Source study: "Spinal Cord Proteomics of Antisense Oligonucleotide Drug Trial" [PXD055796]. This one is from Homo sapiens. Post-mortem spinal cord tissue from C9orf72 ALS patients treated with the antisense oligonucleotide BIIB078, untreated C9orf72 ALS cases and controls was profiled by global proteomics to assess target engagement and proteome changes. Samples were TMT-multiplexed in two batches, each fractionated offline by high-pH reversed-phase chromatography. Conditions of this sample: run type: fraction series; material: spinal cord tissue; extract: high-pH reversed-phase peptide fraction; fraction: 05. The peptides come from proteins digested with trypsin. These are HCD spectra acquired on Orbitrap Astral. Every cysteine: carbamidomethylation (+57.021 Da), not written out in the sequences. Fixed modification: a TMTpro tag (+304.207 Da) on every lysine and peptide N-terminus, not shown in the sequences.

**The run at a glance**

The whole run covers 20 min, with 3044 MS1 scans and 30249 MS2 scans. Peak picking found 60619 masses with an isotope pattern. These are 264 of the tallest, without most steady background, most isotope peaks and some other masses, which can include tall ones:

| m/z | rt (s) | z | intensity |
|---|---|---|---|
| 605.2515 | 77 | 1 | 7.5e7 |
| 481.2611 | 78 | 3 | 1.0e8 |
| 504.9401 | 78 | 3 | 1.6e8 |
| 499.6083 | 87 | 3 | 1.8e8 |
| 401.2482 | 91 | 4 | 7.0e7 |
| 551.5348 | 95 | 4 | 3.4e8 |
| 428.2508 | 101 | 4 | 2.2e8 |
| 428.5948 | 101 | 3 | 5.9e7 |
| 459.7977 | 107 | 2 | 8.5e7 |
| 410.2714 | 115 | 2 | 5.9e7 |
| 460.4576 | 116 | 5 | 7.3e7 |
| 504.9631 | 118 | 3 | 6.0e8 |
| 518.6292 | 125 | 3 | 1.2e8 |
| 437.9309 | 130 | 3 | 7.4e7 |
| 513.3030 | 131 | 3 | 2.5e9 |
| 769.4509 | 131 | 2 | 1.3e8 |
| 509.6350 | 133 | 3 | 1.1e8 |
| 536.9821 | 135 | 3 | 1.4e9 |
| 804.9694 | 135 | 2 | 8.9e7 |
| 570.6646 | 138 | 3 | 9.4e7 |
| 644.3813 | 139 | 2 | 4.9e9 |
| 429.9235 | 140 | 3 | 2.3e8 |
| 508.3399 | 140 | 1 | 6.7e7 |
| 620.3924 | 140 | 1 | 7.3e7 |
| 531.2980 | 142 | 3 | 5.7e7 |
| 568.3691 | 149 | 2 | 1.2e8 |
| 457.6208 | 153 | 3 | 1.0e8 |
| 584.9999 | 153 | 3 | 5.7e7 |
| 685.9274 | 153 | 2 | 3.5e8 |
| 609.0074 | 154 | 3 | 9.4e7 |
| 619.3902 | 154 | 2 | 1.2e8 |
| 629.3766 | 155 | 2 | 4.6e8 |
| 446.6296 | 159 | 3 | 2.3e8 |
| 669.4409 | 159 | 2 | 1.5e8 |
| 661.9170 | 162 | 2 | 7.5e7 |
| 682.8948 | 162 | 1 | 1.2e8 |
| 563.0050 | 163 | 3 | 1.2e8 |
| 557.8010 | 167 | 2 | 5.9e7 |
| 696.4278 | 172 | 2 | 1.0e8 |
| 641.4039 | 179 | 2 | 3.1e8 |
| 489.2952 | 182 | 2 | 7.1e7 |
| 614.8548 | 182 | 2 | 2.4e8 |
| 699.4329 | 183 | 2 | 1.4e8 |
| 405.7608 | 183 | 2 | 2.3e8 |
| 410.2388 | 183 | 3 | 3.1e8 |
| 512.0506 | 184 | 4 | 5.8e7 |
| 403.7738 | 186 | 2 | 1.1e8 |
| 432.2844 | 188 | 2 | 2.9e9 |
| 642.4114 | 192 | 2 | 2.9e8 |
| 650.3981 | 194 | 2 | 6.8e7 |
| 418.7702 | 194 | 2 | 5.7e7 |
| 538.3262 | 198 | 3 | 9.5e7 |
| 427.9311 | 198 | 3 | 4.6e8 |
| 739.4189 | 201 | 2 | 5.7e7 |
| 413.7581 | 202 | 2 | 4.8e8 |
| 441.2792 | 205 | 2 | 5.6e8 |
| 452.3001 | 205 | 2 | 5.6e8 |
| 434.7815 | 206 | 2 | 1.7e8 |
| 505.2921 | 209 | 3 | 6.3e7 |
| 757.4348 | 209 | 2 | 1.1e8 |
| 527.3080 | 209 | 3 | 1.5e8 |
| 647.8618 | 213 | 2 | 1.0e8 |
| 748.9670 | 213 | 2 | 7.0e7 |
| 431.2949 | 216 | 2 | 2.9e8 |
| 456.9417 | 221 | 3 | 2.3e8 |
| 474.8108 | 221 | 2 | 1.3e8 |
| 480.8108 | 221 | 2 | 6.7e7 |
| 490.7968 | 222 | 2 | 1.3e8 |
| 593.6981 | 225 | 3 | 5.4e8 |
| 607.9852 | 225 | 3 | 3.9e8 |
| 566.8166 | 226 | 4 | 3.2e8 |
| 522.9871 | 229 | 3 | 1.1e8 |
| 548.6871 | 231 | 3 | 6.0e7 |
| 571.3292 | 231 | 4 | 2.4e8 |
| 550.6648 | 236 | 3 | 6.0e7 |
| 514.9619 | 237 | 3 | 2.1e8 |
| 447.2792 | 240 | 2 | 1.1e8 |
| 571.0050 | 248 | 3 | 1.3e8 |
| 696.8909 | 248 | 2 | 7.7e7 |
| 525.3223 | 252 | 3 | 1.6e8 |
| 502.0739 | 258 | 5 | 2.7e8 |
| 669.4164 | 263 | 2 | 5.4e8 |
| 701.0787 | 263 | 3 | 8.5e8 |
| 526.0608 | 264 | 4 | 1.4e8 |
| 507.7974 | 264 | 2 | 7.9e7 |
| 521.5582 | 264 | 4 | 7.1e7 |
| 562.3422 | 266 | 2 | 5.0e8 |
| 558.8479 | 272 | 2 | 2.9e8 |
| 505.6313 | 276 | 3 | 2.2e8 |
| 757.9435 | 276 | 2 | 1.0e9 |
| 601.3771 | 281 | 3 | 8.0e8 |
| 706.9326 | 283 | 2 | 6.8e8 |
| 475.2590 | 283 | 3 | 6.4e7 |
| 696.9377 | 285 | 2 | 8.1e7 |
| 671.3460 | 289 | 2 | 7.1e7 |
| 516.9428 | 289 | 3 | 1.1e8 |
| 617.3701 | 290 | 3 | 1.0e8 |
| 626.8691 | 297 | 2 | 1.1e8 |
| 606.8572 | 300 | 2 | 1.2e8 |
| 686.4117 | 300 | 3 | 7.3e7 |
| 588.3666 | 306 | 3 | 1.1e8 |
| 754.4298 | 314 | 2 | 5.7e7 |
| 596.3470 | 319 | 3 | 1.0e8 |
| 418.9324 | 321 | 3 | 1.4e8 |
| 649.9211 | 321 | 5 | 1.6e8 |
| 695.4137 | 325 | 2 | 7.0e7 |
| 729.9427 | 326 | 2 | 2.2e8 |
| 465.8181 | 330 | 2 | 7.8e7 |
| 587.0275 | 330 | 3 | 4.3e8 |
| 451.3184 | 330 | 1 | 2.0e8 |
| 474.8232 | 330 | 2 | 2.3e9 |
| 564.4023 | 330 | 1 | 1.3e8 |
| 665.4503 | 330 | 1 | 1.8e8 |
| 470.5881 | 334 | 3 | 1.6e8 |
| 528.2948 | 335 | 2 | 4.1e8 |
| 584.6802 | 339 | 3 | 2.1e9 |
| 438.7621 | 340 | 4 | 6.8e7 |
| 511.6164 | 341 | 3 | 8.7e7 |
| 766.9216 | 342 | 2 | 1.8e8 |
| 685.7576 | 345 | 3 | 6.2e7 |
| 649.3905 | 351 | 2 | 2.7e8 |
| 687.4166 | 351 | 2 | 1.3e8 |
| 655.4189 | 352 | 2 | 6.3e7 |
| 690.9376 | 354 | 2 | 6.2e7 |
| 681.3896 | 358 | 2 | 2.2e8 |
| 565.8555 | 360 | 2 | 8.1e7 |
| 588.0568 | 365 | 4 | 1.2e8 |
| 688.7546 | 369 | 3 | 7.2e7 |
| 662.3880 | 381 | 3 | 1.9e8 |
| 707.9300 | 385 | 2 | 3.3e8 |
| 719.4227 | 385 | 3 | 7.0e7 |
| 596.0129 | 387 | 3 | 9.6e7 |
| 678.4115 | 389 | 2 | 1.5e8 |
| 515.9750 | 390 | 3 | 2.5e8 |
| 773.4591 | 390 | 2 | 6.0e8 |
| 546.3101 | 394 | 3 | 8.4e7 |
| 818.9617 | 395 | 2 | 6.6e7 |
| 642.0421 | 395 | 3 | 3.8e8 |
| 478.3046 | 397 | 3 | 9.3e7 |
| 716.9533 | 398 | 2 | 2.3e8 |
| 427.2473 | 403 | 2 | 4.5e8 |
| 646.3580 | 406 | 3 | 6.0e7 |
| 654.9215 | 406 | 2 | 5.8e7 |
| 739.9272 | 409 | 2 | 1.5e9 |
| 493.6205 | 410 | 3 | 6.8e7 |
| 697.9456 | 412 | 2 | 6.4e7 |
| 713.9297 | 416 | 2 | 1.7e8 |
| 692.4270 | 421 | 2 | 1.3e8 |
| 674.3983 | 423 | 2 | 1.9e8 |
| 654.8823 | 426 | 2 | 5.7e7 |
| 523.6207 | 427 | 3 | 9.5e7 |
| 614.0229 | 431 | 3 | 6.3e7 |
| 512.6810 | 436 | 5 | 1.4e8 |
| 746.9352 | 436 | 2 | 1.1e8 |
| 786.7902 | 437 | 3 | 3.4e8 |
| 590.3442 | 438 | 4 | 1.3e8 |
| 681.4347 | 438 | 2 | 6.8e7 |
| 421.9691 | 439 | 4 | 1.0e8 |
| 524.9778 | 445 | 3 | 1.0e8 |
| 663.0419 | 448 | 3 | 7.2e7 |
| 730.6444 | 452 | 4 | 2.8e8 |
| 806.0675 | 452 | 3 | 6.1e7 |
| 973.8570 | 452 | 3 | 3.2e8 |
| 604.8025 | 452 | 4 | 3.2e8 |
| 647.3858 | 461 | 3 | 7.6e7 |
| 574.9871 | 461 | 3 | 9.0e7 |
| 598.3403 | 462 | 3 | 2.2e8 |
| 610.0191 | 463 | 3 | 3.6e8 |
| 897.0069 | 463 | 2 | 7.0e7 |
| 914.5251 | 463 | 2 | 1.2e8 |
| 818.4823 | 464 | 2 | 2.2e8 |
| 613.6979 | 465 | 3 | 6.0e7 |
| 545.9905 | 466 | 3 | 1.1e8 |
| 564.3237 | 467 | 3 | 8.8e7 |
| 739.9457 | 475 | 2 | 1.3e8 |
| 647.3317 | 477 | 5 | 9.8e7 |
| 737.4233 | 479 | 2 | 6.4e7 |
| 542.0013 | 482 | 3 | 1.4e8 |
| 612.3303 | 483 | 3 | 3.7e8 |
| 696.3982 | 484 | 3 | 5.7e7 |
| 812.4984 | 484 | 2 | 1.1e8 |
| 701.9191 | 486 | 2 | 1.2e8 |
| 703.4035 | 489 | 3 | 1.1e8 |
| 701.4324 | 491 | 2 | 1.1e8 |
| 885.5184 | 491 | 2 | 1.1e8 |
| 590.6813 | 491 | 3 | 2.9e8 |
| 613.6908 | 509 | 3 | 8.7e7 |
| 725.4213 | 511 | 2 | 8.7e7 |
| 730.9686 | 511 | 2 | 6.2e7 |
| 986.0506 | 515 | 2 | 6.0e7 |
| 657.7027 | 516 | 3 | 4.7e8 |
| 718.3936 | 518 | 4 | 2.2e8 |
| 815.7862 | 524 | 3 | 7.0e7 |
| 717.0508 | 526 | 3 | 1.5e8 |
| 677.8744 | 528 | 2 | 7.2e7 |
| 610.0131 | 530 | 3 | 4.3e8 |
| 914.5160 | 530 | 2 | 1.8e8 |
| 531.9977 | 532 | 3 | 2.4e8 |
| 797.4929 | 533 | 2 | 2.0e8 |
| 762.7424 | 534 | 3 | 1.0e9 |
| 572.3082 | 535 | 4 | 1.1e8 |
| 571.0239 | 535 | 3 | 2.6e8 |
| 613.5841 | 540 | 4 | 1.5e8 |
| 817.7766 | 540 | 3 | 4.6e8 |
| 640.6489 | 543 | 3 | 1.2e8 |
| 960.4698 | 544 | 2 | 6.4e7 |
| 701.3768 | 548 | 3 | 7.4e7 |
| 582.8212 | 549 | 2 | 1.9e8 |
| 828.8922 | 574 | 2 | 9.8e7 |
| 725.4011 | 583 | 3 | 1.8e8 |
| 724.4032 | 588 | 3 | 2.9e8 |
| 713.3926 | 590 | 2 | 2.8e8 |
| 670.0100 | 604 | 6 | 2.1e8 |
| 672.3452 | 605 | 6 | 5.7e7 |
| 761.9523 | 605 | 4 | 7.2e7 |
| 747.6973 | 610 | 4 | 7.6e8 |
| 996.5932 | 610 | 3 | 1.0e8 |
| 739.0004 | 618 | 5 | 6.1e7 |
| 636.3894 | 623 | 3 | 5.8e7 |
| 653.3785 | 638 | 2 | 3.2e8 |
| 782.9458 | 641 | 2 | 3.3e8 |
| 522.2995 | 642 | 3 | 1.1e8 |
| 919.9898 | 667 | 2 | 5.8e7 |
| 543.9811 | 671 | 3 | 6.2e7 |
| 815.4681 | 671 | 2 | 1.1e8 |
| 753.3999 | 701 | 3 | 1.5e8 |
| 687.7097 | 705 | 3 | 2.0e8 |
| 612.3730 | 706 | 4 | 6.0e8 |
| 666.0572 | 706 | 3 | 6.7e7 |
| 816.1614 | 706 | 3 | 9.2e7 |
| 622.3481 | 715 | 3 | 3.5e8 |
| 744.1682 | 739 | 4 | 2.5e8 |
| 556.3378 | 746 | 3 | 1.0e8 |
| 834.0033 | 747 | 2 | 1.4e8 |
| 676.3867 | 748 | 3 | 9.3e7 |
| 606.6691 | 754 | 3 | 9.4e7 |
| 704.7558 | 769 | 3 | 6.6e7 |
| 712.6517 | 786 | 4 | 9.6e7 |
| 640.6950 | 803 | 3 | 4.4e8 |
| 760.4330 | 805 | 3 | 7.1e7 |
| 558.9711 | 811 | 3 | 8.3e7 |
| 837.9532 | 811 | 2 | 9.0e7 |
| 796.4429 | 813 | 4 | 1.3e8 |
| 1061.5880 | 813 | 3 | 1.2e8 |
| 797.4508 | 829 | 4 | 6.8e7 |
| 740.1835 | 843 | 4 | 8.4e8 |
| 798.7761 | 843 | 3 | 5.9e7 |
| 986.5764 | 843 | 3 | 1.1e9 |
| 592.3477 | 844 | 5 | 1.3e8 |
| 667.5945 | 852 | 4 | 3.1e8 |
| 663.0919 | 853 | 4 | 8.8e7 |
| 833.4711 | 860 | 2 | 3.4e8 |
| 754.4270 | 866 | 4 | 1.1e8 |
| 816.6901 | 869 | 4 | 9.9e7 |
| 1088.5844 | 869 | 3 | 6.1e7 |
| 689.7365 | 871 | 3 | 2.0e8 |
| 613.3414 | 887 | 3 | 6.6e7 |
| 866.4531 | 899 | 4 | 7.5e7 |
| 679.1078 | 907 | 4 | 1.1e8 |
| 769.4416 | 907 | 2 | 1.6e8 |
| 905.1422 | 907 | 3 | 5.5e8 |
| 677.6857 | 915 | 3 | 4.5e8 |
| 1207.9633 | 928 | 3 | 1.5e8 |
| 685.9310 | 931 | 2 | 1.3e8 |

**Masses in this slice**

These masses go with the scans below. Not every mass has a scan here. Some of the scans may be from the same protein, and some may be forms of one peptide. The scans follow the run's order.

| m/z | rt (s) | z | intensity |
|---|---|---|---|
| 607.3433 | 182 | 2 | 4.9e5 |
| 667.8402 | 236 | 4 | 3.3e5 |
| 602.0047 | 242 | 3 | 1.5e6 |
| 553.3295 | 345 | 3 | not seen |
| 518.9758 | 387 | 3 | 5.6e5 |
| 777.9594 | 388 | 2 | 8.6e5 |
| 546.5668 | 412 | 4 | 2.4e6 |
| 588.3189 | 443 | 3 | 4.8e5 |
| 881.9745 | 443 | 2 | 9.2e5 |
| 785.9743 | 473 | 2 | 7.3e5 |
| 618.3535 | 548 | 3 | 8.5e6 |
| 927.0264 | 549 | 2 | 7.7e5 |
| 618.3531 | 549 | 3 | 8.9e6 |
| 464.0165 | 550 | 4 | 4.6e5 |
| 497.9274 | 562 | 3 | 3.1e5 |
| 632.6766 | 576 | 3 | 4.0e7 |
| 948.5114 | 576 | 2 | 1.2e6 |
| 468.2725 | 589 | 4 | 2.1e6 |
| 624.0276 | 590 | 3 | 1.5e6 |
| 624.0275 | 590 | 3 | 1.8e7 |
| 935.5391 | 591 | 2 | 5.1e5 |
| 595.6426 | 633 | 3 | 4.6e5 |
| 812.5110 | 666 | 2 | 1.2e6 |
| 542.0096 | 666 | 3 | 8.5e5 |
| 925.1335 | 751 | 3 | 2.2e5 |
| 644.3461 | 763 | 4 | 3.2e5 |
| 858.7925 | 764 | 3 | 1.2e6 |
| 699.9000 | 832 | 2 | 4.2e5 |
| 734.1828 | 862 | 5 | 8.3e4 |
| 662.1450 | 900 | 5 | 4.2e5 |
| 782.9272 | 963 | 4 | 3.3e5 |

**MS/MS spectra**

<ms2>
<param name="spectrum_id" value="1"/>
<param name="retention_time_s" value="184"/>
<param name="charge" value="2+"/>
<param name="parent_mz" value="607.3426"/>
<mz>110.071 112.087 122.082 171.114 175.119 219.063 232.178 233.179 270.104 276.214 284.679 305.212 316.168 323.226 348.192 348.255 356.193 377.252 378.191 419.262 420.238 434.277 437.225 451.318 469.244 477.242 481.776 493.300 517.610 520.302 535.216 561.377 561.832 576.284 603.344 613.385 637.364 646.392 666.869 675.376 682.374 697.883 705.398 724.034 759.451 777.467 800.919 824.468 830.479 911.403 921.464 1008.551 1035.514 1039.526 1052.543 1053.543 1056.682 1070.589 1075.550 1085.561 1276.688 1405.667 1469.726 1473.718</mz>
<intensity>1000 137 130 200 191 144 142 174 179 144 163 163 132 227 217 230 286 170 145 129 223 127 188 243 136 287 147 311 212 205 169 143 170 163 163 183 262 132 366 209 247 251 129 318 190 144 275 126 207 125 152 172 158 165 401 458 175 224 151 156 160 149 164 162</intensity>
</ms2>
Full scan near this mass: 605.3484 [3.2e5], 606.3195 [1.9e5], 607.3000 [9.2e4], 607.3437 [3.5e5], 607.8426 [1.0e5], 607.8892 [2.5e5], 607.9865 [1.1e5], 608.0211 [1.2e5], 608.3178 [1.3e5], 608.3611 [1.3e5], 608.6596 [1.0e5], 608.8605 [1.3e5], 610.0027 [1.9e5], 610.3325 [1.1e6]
Best candidate: unidentified

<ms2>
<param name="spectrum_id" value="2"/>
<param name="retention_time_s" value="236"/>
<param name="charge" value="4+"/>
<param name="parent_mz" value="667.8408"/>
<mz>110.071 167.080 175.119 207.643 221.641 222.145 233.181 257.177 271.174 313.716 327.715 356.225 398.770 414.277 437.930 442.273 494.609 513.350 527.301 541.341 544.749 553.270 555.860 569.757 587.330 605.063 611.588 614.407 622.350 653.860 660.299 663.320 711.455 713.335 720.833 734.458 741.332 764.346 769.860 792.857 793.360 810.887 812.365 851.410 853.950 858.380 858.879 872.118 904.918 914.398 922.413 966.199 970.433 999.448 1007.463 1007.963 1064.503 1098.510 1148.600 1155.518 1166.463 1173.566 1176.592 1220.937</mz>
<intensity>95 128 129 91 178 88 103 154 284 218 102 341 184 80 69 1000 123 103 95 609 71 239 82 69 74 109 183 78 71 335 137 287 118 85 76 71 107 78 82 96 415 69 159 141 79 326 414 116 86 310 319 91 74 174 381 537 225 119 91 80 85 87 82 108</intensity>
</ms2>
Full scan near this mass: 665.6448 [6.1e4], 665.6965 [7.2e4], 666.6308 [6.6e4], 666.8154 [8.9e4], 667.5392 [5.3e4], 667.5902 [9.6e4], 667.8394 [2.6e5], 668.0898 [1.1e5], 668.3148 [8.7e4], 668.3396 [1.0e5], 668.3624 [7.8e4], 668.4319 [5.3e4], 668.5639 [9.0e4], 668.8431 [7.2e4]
Best candidate: HVIGLQM[Oxidation]GSNRGASQAGMTGYGR
Estimated probability: 0.99
Not ruled out: none in contention
Source protein: Transgelin (TAGLN, Q01995)
Annotation: y1 at 175.119 | y5 at 553.270 | y7 at 741.332 | y8 at 812.365 | y11 at 1098.510 | y12 at 1155.518 | y14^2 at 713.335 | y17^2 at 858.879 | y20^2 at 1007.963 | y21^2 at 1064.503 | b1 at 442.273 | b1^2 at 221.641 | b2 at 541.341 | b2^2 at 271.174 | b3^2 at 327.715 | b4 at 711.455 | b4^2 at 356.225 | b9^2 at 622.350 | y9-18 at 922.413 | y12-17^2 at 569.757 | y18-17^2 at 914.398 | y19-18^2 at 970.433 | y20-17^2 at 999.448 | a1 at 414.277 | a2 at 513.350 | H immonium at 110.071 | b1^2 13C at 222.145

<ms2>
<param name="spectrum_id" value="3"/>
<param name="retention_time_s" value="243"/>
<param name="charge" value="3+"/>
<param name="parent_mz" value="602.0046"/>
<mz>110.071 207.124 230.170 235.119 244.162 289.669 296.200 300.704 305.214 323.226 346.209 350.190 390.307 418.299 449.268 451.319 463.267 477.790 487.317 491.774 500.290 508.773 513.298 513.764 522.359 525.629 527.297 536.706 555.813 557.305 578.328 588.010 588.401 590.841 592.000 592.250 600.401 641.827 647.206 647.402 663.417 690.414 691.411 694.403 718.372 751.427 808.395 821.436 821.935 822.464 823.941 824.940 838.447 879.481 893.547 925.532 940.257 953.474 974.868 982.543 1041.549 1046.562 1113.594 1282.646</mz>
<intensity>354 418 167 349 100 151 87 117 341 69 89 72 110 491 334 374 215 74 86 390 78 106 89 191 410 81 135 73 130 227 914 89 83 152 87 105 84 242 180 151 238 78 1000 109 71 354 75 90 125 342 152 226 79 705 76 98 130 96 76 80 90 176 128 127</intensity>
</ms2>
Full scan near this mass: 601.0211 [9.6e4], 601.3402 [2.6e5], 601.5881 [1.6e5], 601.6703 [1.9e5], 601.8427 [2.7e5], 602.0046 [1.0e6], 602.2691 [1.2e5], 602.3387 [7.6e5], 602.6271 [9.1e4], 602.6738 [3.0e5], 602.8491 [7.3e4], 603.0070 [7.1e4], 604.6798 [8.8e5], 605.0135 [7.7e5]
Best candidate: ICLPHGAGGDAK
Estimated probability: 0.99
Not ruled out: none in contention
Source protein: Plexin-D1 (PLXND1, Q9Y4D7)
Annotation: y1 at 451.319 | y2 at 522.359 | y4 at 694.403 | y5 at 751.427 | y6 at 822.464 | y7 at 879.481 | y8^2 at 508.773 | y9 at 1113.594 | y9^2 at 557.305 | b1 at 418.299 | b2 at 578.328 | b3 at 691.411 | b5 at 925.532 | b5^2 at 463.267 | b6 at 982.543 | b6^2 at 491.774 | b7^2 at 527.297 | b8^2 at 555.813 | b10 at 1282.646 | b10^2 at 641.827 | a1 at 390.307 | a3 at 663.417 | internal PH-28 at 207.124 | internal PH at 235.119 | H immonium at 110.071 | intact tag at 305.214

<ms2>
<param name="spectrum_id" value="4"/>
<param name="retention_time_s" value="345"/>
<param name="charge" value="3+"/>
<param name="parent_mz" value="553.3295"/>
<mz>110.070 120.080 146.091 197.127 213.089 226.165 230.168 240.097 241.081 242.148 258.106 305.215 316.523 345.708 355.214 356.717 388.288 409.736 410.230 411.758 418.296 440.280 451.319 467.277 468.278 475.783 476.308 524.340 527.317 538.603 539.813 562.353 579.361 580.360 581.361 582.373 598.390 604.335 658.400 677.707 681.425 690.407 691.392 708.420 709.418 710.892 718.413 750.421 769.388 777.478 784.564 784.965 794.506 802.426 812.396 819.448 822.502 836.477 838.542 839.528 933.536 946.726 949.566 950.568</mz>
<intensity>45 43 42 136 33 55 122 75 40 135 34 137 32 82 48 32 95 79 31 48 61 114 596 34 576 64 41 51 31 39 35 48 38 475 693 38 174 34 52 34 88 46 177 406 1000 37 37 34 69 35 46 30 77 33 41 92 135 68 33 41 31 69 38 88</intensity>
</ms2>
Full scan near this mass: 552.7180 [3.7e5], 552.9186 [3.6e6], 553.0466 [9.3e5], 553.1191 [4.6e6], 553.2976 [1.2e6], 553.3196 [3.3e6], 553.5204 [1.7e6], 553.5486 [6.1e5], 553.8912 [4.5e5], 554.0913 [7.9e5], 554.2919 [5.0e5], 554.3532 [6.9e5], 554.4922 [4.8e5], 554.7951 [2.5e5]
Best candidate: YLQLQQEK
Estimated probability: 0.99
Not ruled out: none in contention
Source protein: Golgi integral membrane protein 4 (GOLIM4, O00461)
Annotation: y1 at 451.319 | y1^2 at 226.165 | y2 at 580.360 | y3 at 708.420 | y4 at 836.477 | y5 at 949.566 | b1 at 468.278 | b2 at 581.361 | b3 at 709.418 | b4 at 822.502 | b5 at 950.568 | y2-18 at 562.353 | y3-18 at 690.407 | y3-17 at 691.392 | y3-18^2 at 345.708 | y4-17 at 819.448 | y4-18^2 at 409.736 | y4-17^2 at 410.230 | b5-17 at 933.536 | a1 at 440.280 | a3 at 681.425 | a4 at 794.506 | internal QE-18 at 240.097 | internal LQ at 242.148 | internal QE at 258.106 | intact tag at 305.215

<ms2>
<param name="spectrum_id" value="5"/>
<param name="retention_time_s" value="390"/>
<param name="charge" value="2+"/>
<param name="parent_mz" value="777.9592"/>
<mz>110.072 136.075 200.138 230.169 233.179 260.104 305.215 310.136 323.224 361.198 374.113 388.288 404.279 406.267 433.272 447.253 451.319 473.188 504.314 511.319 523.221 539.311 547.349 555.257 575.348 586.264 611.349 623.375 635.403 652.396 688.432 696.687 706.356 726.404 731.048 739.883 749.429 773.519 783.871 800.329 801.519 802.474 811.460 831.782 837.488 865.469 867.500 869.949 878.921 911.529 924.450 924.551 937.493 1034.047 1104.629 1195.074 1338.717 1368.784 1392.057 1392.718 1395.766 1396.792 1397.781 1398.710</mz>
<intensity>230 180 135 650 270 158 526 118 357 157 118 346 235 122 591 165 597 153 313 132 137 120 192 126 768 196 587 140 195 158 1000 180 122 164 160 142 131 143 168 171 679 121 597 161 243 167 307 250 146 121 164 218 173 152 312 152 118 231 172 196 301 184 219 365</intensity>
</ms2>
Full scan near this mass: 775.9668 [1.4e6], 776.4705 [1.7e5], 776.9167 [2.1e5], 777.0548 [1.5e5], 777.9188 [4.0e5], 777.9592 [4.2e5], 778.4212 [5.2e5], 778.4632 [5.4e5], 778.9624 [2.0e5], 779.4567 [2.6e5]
Best candidate: QAAILMGDK
Estimated probability: 0.99
Not ruled out: none in contention
Source protein: Heat shock 70 kDa protein 1A (HSPA1A, P0DMV8) (or a close relative)
Annotation: y1 at 451.319 | y3 at 623.375 | y5 at 867.500 | b1 at 433.272 | b2 at 504.314 | b3 at 575.348 | b4 at 688.432 | b5 at 801.519 | y8-18 at 1104.629 | a3 at 547.349 | a5 at 773.519 | intact tag at 305.215

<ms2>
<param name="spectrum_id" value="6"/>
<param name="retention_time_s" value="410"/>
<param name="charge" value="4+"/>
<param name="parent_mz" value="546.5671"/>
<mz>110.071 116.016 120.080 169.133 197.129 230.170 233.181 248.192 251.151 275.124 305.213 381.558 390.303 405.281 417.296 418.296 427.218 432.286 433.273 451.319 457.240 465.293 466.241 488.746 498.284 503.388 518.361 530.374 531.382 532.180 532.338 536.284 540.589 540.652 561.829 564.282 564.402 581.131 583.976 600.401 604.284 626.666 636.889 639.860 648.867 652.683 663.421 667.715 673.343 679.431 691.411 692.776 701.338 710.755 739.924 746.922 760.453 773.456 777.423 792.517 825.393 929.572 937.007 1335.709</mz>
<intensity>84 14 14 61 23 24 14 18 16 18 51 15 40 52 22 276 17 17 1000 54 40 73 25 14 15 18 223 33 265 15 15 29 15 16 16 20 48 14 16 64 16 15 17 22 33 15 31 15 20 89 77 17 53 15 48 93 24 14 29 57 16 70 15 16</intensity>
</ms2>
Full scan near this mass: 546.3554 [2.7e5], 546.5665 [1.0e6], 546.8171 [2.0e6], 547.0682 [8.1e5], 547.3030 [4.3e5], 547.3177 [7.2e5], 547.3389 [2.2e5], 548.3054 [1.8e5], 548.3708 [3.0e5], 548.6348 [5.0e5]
Best candidate: LLCPVETHHIDIK
Estimated probability: 0.99
Not ruled out: none in contention
Source protein: von Willebrand factor A domain-containing protein 8 (VWA8, A3KMH1)
Annotation: y1 at 451.319 | y2 at 564.402 | y3 at 679.431 | y4 at 792.517 | y5 at 929.572 | y5^2 at 465.293 | y8^2 at 648.867 | y10^2 at 746.922 | y10^3 at 498.284 | b1 at 418.296 | b2 at 531.382 | b3 at 691.411 | y8-18^2 at 639.860 | a1 at 390.303 | a2 at 503.388 | a3 at 663.421 | internal PVET at 427.218 | internal PVETHH at 701.338 | H immonium at 110.071 | intact tag at 305.213

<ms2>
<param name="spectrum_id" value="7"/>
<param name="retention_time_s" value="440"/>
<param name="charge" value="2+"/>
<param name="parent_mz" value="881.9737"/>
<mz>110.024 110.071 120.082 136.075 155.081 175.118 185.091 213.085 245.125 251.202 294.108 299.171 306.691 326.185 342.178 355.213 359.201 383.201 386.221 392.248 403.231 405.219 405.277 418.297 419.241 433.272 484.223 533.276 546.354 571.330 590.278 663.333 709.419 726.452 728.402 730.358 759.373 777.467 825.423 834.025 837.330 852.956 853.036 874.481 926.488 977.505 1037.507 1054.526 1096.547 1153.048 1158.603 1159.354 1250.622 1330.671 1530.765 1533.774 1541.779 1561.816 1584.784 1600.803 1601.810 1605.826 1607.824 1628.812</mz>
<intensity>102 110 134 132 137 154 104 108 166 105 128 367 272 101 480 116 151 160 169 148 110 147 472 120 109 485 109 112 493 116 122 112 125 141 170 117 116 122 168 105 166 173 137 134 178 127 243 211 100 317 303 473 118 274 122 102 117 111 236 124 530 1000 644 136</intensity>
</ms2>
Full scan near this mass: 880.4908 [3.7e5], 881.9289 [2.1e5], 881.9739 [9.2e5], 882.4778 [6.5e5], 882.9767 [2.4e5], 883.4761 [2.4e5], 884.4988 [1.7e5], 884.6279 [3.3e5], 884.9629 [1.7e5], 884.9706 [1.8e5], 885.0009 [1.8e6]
Best candidate: QIYQTYGFVPSR
Estimated probability: 0.99
Not ruled out: none in contention
Source protein: Heat shock 70 kDa protein 13 (HSPA13, P48723)
Annotation: y1 at 175.118 | y3 at 359.201 | y7 at 825.423 | y9 at 1054.526 | y11 at 1330.671 | b1 at 433.272 | b2 at 546.354 | b3 at 709.419 | b7 at 1158.603 | y2-17 at 245.125 | y3-17 at 342.178 | y9-17 at 1037.507 | a1 at 405.277 | F immonium at 120.082 | Y immonium at 136.075

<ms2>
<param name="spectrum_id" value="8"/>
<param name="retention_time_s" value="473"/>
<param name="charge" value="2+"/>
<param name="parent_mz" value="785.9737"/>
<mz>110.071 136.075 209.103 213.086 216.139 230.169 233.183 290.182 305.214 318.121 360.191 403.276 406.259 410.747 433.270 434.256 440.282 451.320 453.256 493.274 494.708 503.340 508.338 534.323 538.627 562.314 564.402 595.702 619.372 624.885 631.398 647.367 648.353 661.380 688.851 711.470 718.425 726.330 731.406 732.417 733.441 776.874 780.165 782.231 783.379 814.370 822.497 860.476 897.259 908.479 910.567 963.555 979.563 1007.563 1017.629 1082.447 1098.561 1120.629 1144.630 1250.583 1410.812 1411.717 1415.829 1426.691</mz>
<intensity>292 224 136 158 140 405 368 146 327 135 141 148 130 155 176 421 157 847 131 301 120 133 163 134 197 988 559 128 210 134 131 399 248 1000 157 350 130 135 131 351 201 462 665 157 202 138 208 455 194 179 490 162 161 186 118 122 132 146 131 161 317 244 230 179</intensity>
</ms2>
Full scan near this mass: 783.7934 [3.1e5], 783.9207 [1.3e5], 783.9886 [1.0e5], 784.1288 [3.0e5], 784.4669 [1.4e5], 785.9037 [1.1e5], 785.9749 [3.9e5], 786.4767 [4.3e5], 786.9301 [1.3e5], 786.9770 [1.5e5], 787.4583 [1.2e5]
Best candidate: EQVAQFLK
Estimated probability: 0.99
Not ruled out: none in contention
Source protein: Transgelin (TAGLN, Q01995)
Annotation: y1 at 451.320 | y2 at 564.402 | y3 at 711.470 | y5 at 910.567 | b1 at 434.256 | b2 at 562.314 | b3 at 661.380 | b4 at 732.417 | b5 at 860.476 | b7 at 1120.629 | y4-17 at 822.497 | a1 at 406.259 | a2 at 534.323 | intact tag at 305.214

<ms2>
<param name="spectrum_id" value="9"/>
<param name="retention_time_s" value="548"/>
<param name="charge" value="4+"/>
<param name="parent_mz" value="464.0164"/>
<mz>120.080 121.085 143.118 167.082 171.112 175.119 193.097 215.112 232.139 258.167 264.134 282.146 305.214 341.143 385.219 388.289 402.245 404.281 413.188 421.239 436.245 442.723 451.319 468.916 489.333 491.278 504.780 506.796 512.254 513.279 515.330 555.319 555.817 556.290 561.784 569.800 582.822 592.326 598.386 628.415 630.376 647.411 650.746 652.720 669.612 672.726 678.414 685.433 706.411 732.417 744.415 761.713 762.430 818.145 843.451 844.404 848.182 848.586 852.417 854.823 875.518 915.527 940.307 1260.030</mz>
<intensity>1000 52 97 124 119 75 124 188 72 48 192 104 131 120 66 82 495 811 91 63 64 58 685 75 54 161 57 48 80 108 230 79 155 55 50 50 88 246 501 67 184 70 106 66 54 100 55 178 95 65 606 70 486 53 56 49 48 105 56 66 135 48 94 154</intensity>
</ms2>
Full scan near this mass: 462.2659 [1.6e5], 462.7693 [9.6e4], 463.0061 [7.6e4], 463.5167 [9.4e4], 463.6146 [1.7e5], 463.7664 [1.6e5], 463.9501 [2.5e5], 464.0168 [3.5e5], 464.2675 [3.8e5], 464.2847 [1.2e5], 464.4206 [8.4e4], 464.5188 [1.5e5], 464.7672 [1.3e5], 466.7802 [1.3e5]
Best candidate: VPENPPSMVFK
Estimated probability: 0.99
Not ruled out: none in contention
Source protein: Transgelin (TAGLN, Q01995)
Annotation: y1 at 451.319 | y2 at 598.386 | y5 at 915.527 | y6^2 at 506.796 | y7^2 at 555.319 | b1 at 404.281 | b3 at 630.376 | b4 at 744.415 | internal PPS-18 at 264.134 | internal PPS at 282.146 | internal PEN at 341.143 | internal PPSMV at 512.254 | F immonium at 120.080 | intact tag at 305.214 | F immonium 13C at 121.085
Apparently also in the isolation window: GETLGIIGLGR (3+), giving y1 at 175.119 | y2 at 232.139 | y4 at 402.245 | b2 at 491.278 | y5 at 515.330 | b3 at 592.326 | y6 at 628.415 | y7 at 685.433 | b5 at 762.430 | b6 at 875.518

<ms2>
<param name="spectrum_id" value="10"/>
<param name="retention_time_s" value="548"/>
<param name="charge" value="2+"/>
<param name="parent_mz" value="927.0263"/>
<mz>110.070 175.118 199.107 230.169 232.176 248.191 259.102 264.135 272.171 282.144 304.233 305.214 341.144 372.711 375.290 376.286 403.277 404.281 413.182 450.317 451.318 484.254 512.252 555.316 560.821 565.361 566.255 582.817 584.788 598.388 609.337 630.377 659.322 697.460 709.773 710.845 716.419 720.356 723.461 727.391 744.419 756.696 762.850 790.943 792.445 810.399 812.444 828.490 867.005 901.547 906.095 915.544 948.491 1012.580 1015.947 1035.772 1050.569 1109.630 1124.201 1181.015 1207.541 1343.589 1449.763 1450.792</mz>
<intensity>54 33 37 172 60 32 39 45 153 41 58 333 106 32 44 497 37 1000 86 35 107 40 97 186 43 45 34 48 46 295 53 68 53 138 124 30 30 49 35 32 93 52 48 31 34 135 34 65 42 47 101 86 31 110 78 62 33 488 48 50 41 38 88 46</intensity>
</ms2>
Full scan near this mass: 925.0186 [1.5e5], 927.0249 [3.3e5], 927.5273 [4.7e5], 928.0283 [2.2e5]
The same neutral mass as scan 9, at another charge and at about the same time. Shared peaks include that scan's b1, b3, b4, y1, y2 and y7^2.
Best candidate: VPENPPSMVFK
Estimated probability: 0.99
Not ruled out: none in contention
Source protein: Transgelin (TAGLN, Q01995)
Annotation: y1 at 451.318 | y2 at 598.388 | y3 at 697.460 | y4 at 828.490 | y6 at 1012.580 | y7 at 1109.630 | y7^2 at 555.316 | y10 at 1449.763 | b1 at 404.281 | b3 at 630.377 | b4 at 744.419 | b4-17 at 727.391 | a1 at 376.286 | a4 at 716.419 | internal PPS-18 at 264.135 | internal PPS at 282.144 | internal PEN at 341.144 | internal PPSM at 413.182 | internal PPSMV at 512.252 | internal PPSMVF at 659.322 | intact tag at 305.214

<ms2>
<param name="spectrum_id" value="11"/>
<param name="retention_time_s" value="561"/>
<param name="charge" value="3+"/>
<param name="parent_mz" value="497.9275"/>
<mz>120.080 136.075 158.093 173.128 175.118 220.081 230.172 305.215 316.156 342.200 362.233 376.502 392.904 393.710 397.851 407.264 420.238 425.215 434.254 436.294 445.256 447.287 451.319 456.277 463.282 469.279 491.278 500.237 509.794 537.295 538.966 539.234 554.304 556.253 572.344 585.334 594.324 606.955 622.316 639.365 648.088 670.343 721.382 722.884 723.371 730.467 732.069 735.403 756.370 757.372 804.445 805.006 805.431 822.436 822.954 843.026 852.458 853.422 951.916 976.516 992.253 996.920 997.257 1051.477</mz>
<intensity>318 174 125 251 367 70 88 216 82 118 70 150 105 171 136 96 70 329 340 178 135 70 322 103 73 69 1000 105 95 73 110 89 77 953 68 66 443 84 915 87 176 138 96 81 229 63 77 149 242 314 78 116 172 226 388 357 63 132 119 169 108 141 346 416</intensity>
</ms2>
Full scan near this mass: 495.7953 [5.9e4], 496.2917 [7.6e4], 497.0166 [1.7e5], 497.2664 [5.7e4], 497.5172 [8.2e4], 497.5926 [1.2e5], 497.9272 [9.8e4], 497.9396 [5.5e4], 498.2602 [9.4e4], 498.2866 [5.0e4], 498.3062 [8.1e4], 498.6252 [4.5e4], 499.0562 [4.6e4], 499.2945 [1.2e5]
Best candidate: EGMLSIMSYR isolated at M+1
Estimated probability: 0.99
Not ruled out: none in contention
Source protein: Complement C5 (C5, P01031)
Annotation: y1 at 175.118 | y3 at 425.215 | y4 at 556.253 | y6 at 756.370 | b1 at 434.254 | b2 at 491.278 | b3 at 622.316 | b4 at 735.403 | b5 at 822.436 | y1-17 at 158.093 | y4-17 at 539.234 | a2 at 463.282 | a3 at 594.324 | Y immonium at 136.075 | intact tag at 305.215 | y6 13C at 757.372

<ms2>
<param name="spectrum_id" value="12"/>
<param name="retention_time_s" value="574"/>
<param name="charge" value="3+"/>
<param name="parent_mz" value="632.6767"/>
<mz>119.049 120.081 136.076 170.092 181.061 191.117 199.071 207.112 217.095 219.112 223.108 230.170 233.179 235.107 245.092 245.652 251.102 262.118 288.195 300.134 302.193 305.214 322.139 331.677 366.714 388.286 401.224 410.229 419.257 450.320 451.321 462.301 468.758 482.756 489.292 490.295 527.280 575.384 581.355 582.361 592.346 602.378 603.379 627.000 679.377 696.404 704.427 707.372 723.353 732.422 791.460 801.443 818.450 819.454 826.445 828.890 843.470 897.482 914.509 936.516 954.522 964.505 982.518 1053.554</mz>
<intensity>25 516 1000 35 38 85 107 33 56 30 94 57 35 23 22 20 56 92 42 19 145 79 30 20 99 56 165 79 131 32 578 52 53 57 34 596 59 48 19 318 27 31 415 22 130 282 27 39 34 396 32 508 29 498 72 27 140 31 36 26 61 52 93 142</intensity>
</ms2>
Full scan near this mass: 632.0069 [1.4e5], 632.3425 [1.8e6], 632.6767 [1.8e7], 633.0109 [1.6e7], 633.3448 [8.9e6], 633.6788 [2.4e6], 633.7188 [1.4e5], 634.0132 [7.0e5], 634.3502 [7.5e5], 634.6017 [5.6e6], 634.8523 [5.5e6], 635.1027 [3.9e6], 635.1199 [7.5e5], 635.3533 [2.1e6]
Best candidate: NALESYAFNMK
Estimated probability: 0.99
Not ruled out: none in contention
Source protein: Heat shock 70 kDa protein 1A (HSPA1A, P0DMV8) (or a close relative)
Annotation: y1 at 451.321 | y2 at 582.361 | y3 at 696.404 | y4 at 843.470 | y5 at 914.509 | b1 at 419.257 | b2 at 490.295 | b3 at 603.379 | b4 at 732.422 | b5 at 819.454 | b6 at 982.518 | b7 at 1053.554 | y3-17 at 679.377 | y4-17 at 826.445 | y5-17 at 897.482 | b5-18 at 801.443 | b6-18 at 964.505 | a2 at 462.301 | a3 at 575.384 | a4 at 704.427 | a5 at 791.460 | a6 at 954.522 | parent-17^3 at 627.000 | internal AF-28 at 191.117 | internal YA-28 at 207.112 | internal AF at 219.112 | internal SY-28 at 223.108 | internal YA at 235.107 | internal SY at 251.102 | internal FN at 262.118 | internal SYA at 322.139 | F immonium at 120.081 | Y immonium at 136.076 | intact tag at 305.214

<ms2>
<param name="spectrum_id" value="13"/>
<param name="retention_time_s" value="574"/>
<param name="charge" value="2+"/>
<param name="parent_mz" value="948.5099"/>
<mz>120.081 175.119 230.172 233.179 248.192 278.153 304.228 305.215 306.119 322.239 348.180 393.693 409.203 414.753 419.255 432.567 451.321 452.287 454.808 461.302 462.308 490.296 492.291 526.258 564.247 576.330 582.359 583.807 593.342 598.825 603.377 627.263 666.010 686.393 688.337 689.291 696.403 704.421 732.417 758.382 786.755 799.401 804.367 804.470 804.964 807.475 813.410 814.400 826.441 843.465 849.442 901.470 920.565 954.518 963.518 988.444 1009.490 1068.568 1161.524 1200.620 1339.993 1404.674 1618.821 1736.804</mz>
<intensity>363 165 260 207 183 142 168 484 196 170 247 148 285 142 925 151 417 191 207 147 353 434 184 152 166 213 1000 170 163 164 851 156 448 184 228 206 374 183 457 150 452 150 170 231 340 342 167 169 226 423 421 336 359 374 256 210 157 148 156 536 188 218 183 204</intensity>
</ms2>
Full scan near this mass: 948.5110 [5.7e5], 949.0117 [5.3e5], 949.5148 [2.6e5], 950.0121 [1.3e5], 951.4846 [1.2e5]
The same neutral mass as scan 12, at another charge and at about the same time. The peaks in common include that scan's b1, b2, b3, b4, y1, y2, y3 and y4.
Best candidate: NALESYAFNMK
Estimated probability: 0.99
Not ruled out: none in contention
Source protein: Heat shock 70 kDa protein 1A (HSPA1A, P0DMV8) (or a close relative)
Annotation: y1 at 451.321 | y2 at 582.359 | y3 at 696.403 | y4 at 843.465 | b1 at 419.255 | b2 at 490.296 | b3 at 603.377 | b4 at 732.417 | b8 at 1200.620 | y4-17 at 826.441 | a4 at 704.421 | F immonium at 120.081 | intact tag at 305.215

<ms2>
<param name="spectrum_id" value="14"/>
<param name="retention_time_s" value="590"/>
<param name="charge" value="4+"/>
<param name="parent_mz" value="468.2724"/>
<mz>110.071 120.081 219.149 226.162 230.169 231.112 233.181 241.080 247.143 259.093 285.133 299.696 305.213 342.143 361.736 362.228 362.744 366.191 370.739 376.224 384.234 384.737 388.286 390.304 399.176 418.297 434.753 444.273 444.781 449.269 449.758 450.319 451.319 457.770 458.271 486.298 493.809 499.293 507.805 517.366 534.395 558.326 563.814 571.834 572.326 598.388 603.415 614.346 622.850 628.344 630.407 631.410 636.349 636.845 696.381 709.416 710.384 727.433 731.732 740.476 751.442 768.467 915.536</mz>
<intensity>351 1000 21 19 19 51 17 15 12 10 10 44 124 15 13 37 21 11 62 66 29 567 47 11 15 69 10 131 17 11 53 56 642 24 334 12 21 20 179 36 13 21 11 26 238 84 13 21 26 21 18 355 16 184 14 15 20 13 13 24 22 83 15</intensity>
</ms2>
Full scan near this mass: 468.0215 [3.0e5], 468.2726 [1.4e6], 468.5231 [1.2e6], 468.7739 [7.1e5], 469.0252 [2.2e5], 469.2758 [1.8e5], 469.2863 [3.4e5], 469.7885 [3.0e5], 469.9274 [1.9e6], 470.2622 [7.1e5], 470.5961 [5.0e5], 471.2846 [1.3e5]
Best candidate: LVNHFVEEFK
Estimated probability: 0.99
Not ruled out: none in contention
Source protein: Heat shock 70 kDa protein 1A (HSPA1A, P0DMV8)
Annotation: y1 at 451.319 | y1^2 at 226.162 | y2 at 598.388 | y2^2 at 299.696 | y3 at 727.433 | b1 at 418.297 | b2 at 517.366 | b3 at 631.410 | b4 at 768.467 | b4^2 at 384.737 | b5 at 915.536 | b5^2 at 458.271 | b6^2 at 507.805 | b7^2 at 572.326 | b8^2 at 636.845 | b9^2 at 710.384 | y3-18 at 709.416 | b4-17 at 751.442 | b4-17^2 at 376.224 | b5-18^2 at 449.269 | b5-17^2 at 449.758 | b6-17^2 at 499.293 | b7-17^2 at 563.814 | a1 at 390.304 | a3 at 603.415 | a4 at 740.476 | internal FV-28 at 219.149 | internal EE-18 at 241.080 | internal FV at 247.143 | internal EE at 259.093 | internal HF at 285.133 | internal NHF at 399.176 | H immonium at 110.071 | F immonium at 120.081 | intact tag at 305.213

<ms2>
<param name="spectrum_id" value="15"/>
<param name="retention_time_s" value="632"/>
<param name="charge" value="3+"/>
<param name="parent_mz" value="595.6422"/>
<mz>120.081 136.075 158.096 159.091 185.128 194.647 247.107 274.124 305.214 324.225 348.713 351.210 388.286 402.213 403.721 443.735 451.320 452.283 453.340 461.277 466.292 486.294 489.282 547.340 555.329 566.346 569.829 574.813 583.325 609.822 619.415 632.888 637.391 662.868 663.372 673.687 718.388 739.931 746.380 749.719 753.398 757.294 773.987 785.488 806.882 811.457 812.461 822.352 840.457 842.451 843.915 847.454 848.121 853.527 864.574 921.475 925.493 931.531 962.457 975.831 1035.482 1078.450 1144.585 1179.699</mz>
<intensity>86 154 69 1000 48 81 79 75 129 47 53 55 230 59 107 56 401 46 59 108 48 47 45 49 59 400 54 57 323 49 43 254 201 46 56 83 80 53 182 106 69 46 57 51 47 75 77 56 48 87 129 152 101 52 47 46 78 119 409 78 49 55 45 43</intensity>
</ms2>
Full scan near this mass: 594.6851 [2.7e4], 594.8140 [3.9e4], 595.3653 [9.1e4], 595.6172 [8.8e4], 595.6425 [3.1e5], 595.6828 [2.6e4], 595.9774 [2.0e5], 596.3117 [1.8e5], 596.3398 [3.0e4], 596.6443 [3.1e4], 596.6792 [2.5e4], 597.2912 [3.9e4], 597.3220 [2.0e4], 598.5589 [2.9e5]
Best candidate: FMYTDWADK
Estimated probability: 0.90
Not ruled out: none in contention
Source protein: Neuroligin-4, X-linked (NLGN4X, Q8N0W4) (or a close relative)
Annotation: y1 at 451.320 | y2 at 566.346 | y3 at 637.391 | b1 at 452.283 | b2 at 583.325 | b3 at 746.380 | b5 at 962.457 | y4-17^2 at 403.721 | y5-17 at 921.475 | a2 at 555.329 | a3 at 718.388 | F immonium at 120.081 | Y immonium at 136.075 | W immonium at 159.091 | intact tag at 305.214

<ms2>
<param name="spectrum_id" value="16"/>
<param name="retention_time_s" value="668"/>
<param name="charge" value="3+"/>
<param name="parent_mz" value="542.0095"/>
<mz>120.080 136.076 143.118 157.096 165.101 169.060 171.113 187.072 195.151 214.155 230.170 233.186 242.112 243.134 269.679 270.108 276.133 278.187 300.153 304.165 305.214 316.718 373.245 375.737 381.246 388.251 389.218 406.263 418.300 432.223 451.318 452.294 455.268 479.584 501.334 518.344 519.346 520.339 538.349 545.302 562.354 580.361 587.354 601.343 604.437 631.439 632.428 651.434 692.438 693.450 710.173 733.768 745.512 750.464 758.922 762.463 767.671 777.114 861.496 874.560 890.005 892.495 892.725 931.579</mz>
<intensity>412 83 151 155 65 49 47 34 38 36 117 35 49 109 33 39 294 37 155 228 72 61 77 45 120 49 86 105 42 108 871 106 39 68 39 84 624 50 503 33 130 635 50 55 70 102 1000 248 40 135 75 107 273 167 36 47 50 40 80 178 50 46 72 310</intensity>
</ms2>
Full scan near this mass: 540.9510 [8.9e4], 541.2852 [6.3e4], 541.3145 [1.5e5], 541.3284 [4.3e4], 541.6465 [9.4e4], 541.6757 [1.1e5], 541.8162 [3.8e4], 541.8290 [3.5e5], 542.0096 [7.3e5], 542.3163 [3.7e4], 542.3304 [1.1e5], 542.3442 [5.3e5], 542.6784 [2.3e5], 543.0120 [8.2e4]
Best candidate: TLILEGLEK
Estimated probability: 0.99
Not ruled out: none in contention
Source protein: von Willebrand factor A domain-containing protein 8 (VWA8, A3KMH1)
Annotation: y1 at 451.318 | y2 at 580.361 | y3 at 693.450 | y4 at 750.464 | y4^2 at 375.737 | b1 at 406.263 | b2 at 519.346 | b3 at 632.428 | b4 at 745.512 | b5 at 874.560 | b6 at 931.579 | y2-18 at 562.354 | y5-18 at 861.496 | b2-18 at 501.334 | a3 at 604.437 | internal GL-28 at 143.118 | internal EG-18 at 169.060 | internal GL at 171.113 | internal EG at 187.072 | internal LE at 243.134 | internal LEG at 300.153 | intact tag at 305.214

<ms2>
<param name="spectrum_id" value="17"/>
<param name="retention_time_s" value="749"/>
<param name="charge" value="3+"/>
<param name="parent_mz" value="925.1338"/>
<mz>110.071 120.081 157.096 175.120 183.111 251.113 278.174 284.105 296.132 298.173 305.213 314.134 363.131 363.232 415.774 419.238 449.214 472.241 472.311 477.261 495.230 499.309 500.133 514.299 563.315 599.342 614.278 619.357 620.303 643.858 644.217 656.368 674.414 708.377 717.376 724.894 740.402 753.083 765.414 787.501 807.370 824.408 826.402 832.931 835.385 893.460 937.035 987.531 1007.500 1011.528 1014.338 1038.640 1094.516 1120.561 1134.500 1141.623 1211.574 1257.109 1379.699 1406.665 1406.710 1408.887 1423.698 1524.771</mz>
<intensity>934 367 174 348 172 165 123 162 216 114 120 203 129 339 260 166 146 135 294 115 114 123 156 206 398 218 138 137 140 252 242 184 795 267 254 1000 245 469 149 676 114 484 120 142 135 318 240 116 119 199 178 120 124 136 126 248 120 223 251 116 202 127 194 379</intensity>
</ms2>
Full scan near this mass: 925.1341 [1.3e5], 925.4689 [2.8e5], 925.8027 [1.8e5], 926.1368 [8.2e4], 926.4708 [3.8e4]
Best candidate: LQQLFNHTM[Oxidation]FVLEQEEYQR
Estimated probability: 0.90
Not ruled out: none in contention
Source protein: Myosin-14 (MYH14, Q7Z406)
Annotation: y1 at 175.120 | y8 at 1094.516 | b3 at 674.414 | b4 at 787.501 | b8^2 at 643.858 | b9^2 at 717.376 | y3-17 at 449.214 | b9-18^2 at 708.377 | internal TM[Oxidation]FV at 495.230 | H immonium at 110.071 | F immonium at 120.081 | intact tag at 305.213

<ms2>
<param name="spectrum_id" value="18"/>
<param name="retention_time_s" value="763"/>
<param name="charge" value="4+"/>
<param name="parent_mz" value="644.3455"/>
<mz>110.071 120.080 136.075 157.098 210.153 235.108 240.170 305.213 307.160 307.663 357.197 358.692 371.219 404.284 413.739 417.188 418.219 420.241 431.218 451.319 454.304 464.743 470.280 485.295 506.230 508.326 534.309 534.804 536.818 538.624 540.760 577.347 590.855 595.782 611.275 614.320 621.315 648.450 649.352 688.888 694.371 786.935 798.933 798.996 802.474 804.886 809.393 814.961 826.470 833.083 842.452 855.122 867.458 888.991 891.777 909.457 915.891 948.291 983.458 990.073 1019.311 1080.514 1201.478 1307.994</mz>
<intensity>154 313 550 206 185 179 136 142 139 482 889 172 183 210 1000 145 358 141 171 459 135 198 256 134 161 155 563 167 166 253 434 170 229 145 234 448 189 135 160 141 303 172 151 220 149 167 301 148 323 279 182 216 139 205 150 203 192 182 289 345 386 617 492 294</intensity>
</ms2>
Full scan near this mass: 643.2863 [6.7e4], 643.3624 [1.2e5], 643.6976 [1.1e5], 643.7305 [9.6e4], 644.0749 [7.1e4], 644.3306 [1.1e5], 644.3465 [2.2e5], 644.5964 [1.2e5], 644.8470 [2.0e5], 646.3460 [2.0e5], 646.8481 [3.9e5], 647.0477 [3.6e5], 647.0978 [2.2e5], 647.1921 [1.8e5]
Best candidate: DGHVILQLNSIPSSDFLCVR
Estimated probability: 0.99
Not ruled out: none in contention
Source protein: Complement C5 (C5, P01031)
Annotation: y5 at 694.371 | y6 at 809.393 | y8 at 983.458 | y9 at 1080.514 | y9^2 at 540.760 | b1 at 420.241 | b3 at 614.320 | b3^2 at 307.663 | b4^2 at 357.197 | b5 at 826.470 | b5^2 at 413.739 | b6^2 at 470.280 | b7^2 at 534.309 | b8^2 at 590.855 | y3-17 at 417.188 | internal VILQ at 454.304 | H immonium at 110.071 | F immonium at 120.080 | intact tag at 305.213

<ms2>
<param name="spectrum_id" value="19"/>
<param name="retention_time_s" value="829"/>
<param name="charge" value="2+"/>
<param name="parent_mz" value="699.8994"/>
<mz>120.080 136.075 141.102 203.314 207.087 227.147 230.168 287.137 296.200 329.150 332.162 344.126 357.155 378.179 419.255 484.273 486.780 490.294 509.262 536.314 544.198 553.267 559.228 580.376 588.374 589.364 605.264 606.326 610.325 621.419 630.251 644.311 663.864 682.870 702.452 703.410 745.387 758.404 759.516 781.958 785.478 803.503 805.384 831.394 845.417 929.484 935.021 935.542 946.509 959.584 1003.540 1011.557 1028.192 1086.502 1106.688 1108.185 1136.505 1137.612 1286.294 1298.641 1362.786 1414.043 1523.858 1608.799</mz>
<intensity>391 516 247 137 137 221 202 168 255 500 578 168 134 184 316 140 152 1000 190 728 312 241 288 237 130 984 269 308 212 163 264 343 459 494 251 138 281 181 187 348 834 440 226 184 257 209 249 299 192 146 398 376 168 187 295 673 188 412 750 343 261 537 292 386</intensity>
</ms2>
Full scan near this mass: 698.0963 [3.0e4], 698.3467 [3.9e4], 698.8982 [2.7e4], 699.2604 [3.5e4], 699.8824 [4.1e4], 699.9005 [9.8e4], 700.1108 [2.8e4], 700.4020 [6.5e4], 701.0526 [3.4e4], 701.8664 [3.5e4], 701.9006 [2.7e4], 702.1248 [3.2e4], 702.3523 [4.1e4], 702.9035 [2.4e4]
Best candidate: NAVITVPAYF
Estimated probability: 0.99
Not ruled out: none in contention
Source protein: Heat shock 70 kDa protein 1A (HSPA1A, P0DMV8) (or a close relative)
Annotation: y2 at 329.150 | b1 at 419.255 | b2 at 490.294 | b3 at 589.364 | b4 at 702.452 | b5 at 803.503 | b5-18 at 785.478 | internal PAY at 332.162 | F immonium at 120.080 | Y immonium at 136.075

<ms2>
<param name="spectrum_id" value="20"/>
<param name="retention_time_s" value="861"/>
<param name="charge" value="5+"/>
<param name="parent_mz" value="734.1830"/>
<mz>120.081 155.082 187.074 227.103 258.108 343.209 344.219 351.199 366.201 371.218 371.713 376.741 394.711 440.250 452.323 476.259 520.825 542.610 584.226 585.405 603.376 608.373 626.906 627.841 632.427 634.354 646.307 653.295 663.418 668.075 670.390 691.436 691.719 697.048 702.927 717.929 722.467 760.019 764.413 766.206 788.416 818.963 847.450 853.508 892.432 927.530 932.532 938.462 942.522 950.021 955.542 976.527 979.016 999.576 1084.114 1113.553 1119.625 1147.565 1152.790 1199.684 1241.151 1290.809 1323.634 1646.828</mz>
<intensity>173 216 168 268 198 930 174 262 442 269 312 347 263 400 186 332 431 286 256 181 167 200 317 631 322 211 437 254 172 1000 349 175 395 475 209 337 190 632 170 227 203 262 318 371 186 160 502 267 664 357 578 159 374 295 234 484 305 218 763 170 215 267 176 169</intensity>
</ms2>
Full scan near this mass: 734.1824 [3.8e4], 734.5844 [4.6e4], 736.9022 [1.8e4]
Best candidate: GTGGGPGGPEGGDAEGPITALTFLYLPRPPADPAR isolated at M+1
Estimated probability: 0.60
Not ruled out: none in contention
Source protein: Solute carrier family 12 member 9 (SLC12A9, Q9BXP2), if the peptide is right
Annotation: y3 at 343.209 | y9 at 976.527 | y17^2 at 950.021 | y23^2 at 1241.151 | b5 at 634.354 | b7 at 788.416 | F immonium at 120.081

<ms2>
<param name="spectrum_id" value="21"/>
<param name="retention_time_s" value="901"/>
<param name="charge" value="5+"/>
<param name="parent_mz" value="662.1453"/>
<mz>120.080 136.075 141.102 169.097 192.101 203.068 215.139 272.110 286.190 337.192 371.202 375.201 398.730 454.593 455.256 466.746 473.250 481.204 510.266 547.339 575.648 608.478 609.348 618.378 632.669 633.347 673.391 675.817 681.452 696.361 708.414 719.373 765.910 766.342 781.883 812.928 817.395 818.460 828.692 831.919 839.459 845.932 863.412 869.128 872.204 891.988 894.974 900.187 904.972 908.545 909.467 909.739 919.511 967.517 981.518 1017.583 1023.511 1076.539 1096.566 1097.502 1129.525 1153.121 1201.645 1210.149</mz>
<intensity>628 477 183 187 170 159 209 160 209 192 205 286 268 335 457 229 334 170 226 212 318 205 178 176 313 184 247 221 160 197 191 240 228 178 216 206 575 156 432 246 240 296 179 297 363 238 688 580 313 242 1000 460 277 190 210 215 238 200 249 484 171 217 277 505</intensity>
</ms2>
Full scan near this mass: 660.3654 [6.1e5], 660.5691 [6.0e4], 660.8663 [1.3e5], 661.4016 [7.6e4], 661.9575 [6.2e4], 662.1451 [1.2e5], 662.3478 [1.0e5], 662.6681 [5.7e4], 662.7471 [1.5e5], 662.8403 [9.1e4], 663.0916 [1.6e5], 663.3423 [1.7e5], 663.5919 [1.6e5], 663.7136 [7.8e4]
Best candidate: EIAEAYLGYPVTNAVITVPAYFNDSQR isolated at M+1
Estimated probability: 0.60
Not ruled out: none in contention
Source protein: Heat shock 70 kDa protein 1A (HSPA1A, P0DMV8), if the peptide is right
Annotation: y6 at 766.342 | y9 at 1097.502 | b2 at 547.339 | b3 at 618.378 | b5 at 818.460 | b6 at 981.518 | F immonium at 120.080 | Y immonium at 136.075

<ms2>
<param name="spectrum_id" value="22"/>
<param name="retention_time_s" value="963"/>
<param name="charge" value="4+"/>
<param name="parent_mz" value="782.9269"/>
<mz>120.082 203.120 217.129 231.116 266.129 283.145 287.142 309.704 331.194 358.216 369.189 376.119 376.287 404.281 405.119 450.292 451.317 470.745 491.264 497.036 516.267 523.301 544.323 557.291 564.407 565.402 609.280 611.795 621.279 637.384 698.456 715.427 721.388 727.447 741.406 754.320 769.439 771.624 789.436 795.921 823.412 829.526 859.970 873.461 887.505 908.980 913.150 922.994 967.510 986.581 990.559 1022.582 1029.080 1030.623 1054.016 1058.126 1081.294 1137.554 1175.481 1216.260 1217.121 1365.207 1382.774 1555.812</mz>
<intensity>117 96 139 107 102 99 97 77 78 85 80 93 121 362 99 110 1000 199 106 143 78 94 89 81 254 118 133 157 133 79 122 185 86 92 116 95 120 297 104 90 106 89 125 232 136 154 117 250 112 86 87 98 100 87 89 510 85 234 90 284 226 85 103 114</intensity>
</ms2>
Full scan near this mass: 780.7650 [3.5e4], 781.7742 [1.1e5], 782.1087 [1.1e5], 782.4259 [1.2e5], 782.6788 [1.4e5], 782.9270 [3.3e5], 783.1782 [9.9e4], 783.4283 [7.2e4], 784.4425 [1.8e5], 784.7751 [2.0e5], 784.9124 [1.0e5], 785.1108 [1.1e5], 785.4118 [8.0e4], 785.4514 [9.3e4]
Best candidate: VPDVLFYDNIQHVIVMEDMLK isolated at M+2
Estimated probability: 0.90
Not ruled out: none in contention
Source protein: von Willebrand factor A domain-containing protein 8 (VWA8, A3KMH1)
Annotation: y1 at 451.317 | y2 at 564.407 | b1 at 404.281 | b4 at 715.427 | b12^2 at 873.461 | b13^2 at 922.994 | b15^2 at 1029.080 | a1 at 376.287 | internal MED at 376.119 | F immonium at 120.082

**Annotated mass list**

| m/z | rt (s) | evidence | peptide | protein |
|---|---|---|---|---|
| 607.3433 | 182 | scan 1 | unlabelled | - |
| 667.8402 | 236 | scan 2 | HVIGLQM[Oxidation]GSNRGASQAGMTGYGR | TAGLN |
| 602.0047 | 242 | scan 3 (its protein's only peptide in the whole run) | ICLPHGAGGDAK | PLXND1 (rests on one peptide) |
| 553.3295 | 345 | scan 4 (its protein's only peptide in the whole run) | YLQLQQEK | GOLIM4 (rests on one peptide) |
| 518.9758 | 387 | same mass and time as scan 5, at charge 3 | QAAILMGDK | HSPA1A (or a close relative) |
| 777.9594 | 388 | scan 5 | QAAILMGDK | HSPA1A (or a close relative) |
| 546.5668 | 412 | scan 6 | LLCPVETHHIDIK | VWA8 |
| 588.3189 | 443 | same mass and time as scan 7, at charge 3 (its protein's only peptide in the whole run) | QIYQTYGFVPSR | HSPA13 (rests on one peptide) |
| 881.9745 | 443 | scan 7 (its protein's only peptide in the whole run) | QIYQTYGFVPSR | HSPA13 (rests on one peptide) |
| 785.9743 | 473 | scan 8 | EQVAQFLK | TAGLN |
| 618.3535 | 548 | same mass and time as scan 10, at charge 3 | VPENPPSMVFK | TAGLN |
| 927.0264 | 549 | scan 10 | VPENPPSMVFK | TAGLN |
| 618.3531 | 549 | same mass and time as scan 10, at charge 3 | VPENPPSMVFK | TAGLN |
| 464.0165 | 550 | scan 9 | VPENPPSMVFK | TAGLN |
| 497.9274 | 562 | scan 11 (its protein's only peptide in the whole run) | EGMLSIMSYR isolated at M+1 | C5 (rests on one peptide) |
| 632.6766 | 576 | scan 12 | NALESYAFNMK | HSPA1A (or a close relative) |
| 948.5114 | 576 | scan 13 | NALESYAFNMK | HSPA1A (or a close relative) |
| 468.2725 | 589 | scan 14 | LVNHFVEEFK | HSPA1A |
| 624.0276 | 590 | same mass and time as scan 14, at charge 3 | LVNHFVEEFK | HSPA1A |
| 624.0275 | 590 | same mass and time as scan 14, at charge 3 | LVNHFVEEFK | HSPA1A |
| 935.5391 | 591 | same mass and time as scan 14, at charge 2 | LVNHFVEEFK | HSPA1A |
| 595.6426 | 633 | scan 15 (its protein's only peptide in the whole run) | FMYTDWADK | NLGN4X (or a close relative) (rests on one peptide) |
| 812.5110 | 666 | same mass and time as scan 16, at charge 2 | TLILEGLEK | VWA8 |
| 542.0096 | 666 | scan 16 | TLILEGLEK | VWA8 |
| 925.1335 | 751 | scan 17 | LQQLFNHTM[Oxidation]FVLEQEEYQR | MYH14 |
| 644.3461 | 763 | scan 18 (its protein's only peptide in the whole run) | DGHVILQLNSIPSSDFLCVR | C5 (rests on one peptide) |
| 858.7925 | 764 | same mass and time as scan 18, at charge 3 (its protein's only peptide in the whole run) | DGHVILQLNSIPSSDFLCVR | C5 (rests on one peptide) |
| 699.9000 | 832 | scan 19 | NAVITVPAYF | HSPA1A (or a close relative) |
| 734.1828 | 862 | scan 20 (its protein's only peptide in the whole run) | GTGGGPGGPEGGDAEGPITALTFLYLPRPPADPAR isolated at M+1 (uncertain) | SLC12A9, if the peptide is right (rests on one peptide) |
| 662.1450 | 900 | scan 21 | EIAEAYLGYPVTNAVITVPAYFNDSQR isolated at M+1 (uncertain) | HSPA1A, if the peptide is right |
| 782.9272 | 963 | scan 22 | VPDVLFYDNIQHVIVMEDMLK isolated at M+2 | VWA8 |

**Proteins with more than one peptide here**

- Scans 2, 8, 9 and 10: 3 peptides of Transgelin (TAGLN, Q01995). These scans cover residues 79-89, 92-99 and 173-195 of its 201 residues.
- Scans 5, 12, 13, 14 and 19: 4 peptides of Heat shock 70 kDa protein 1A (HSPA1A, P0DMV8). These scans cover residues 141-150, 237-246, 376-384 and 540-550 of its 641 residues. 3 of the peptides could also come from a close relative. Scan 21 may belong here too.
- Scans 6, 16 and 22: 3 peptides of von Willebrand factor A domain-containing protein 8 (VWA8, A3KMH1). These scans cover residues 172-180, 749-769 and 1063-1075 of its 1905 residues.
- Scans 11 and 18: 2 peptides of Complement C5 (C5, P01031). These scans cover residues 1051-1060 and 1457-1476 of its 1676 residues.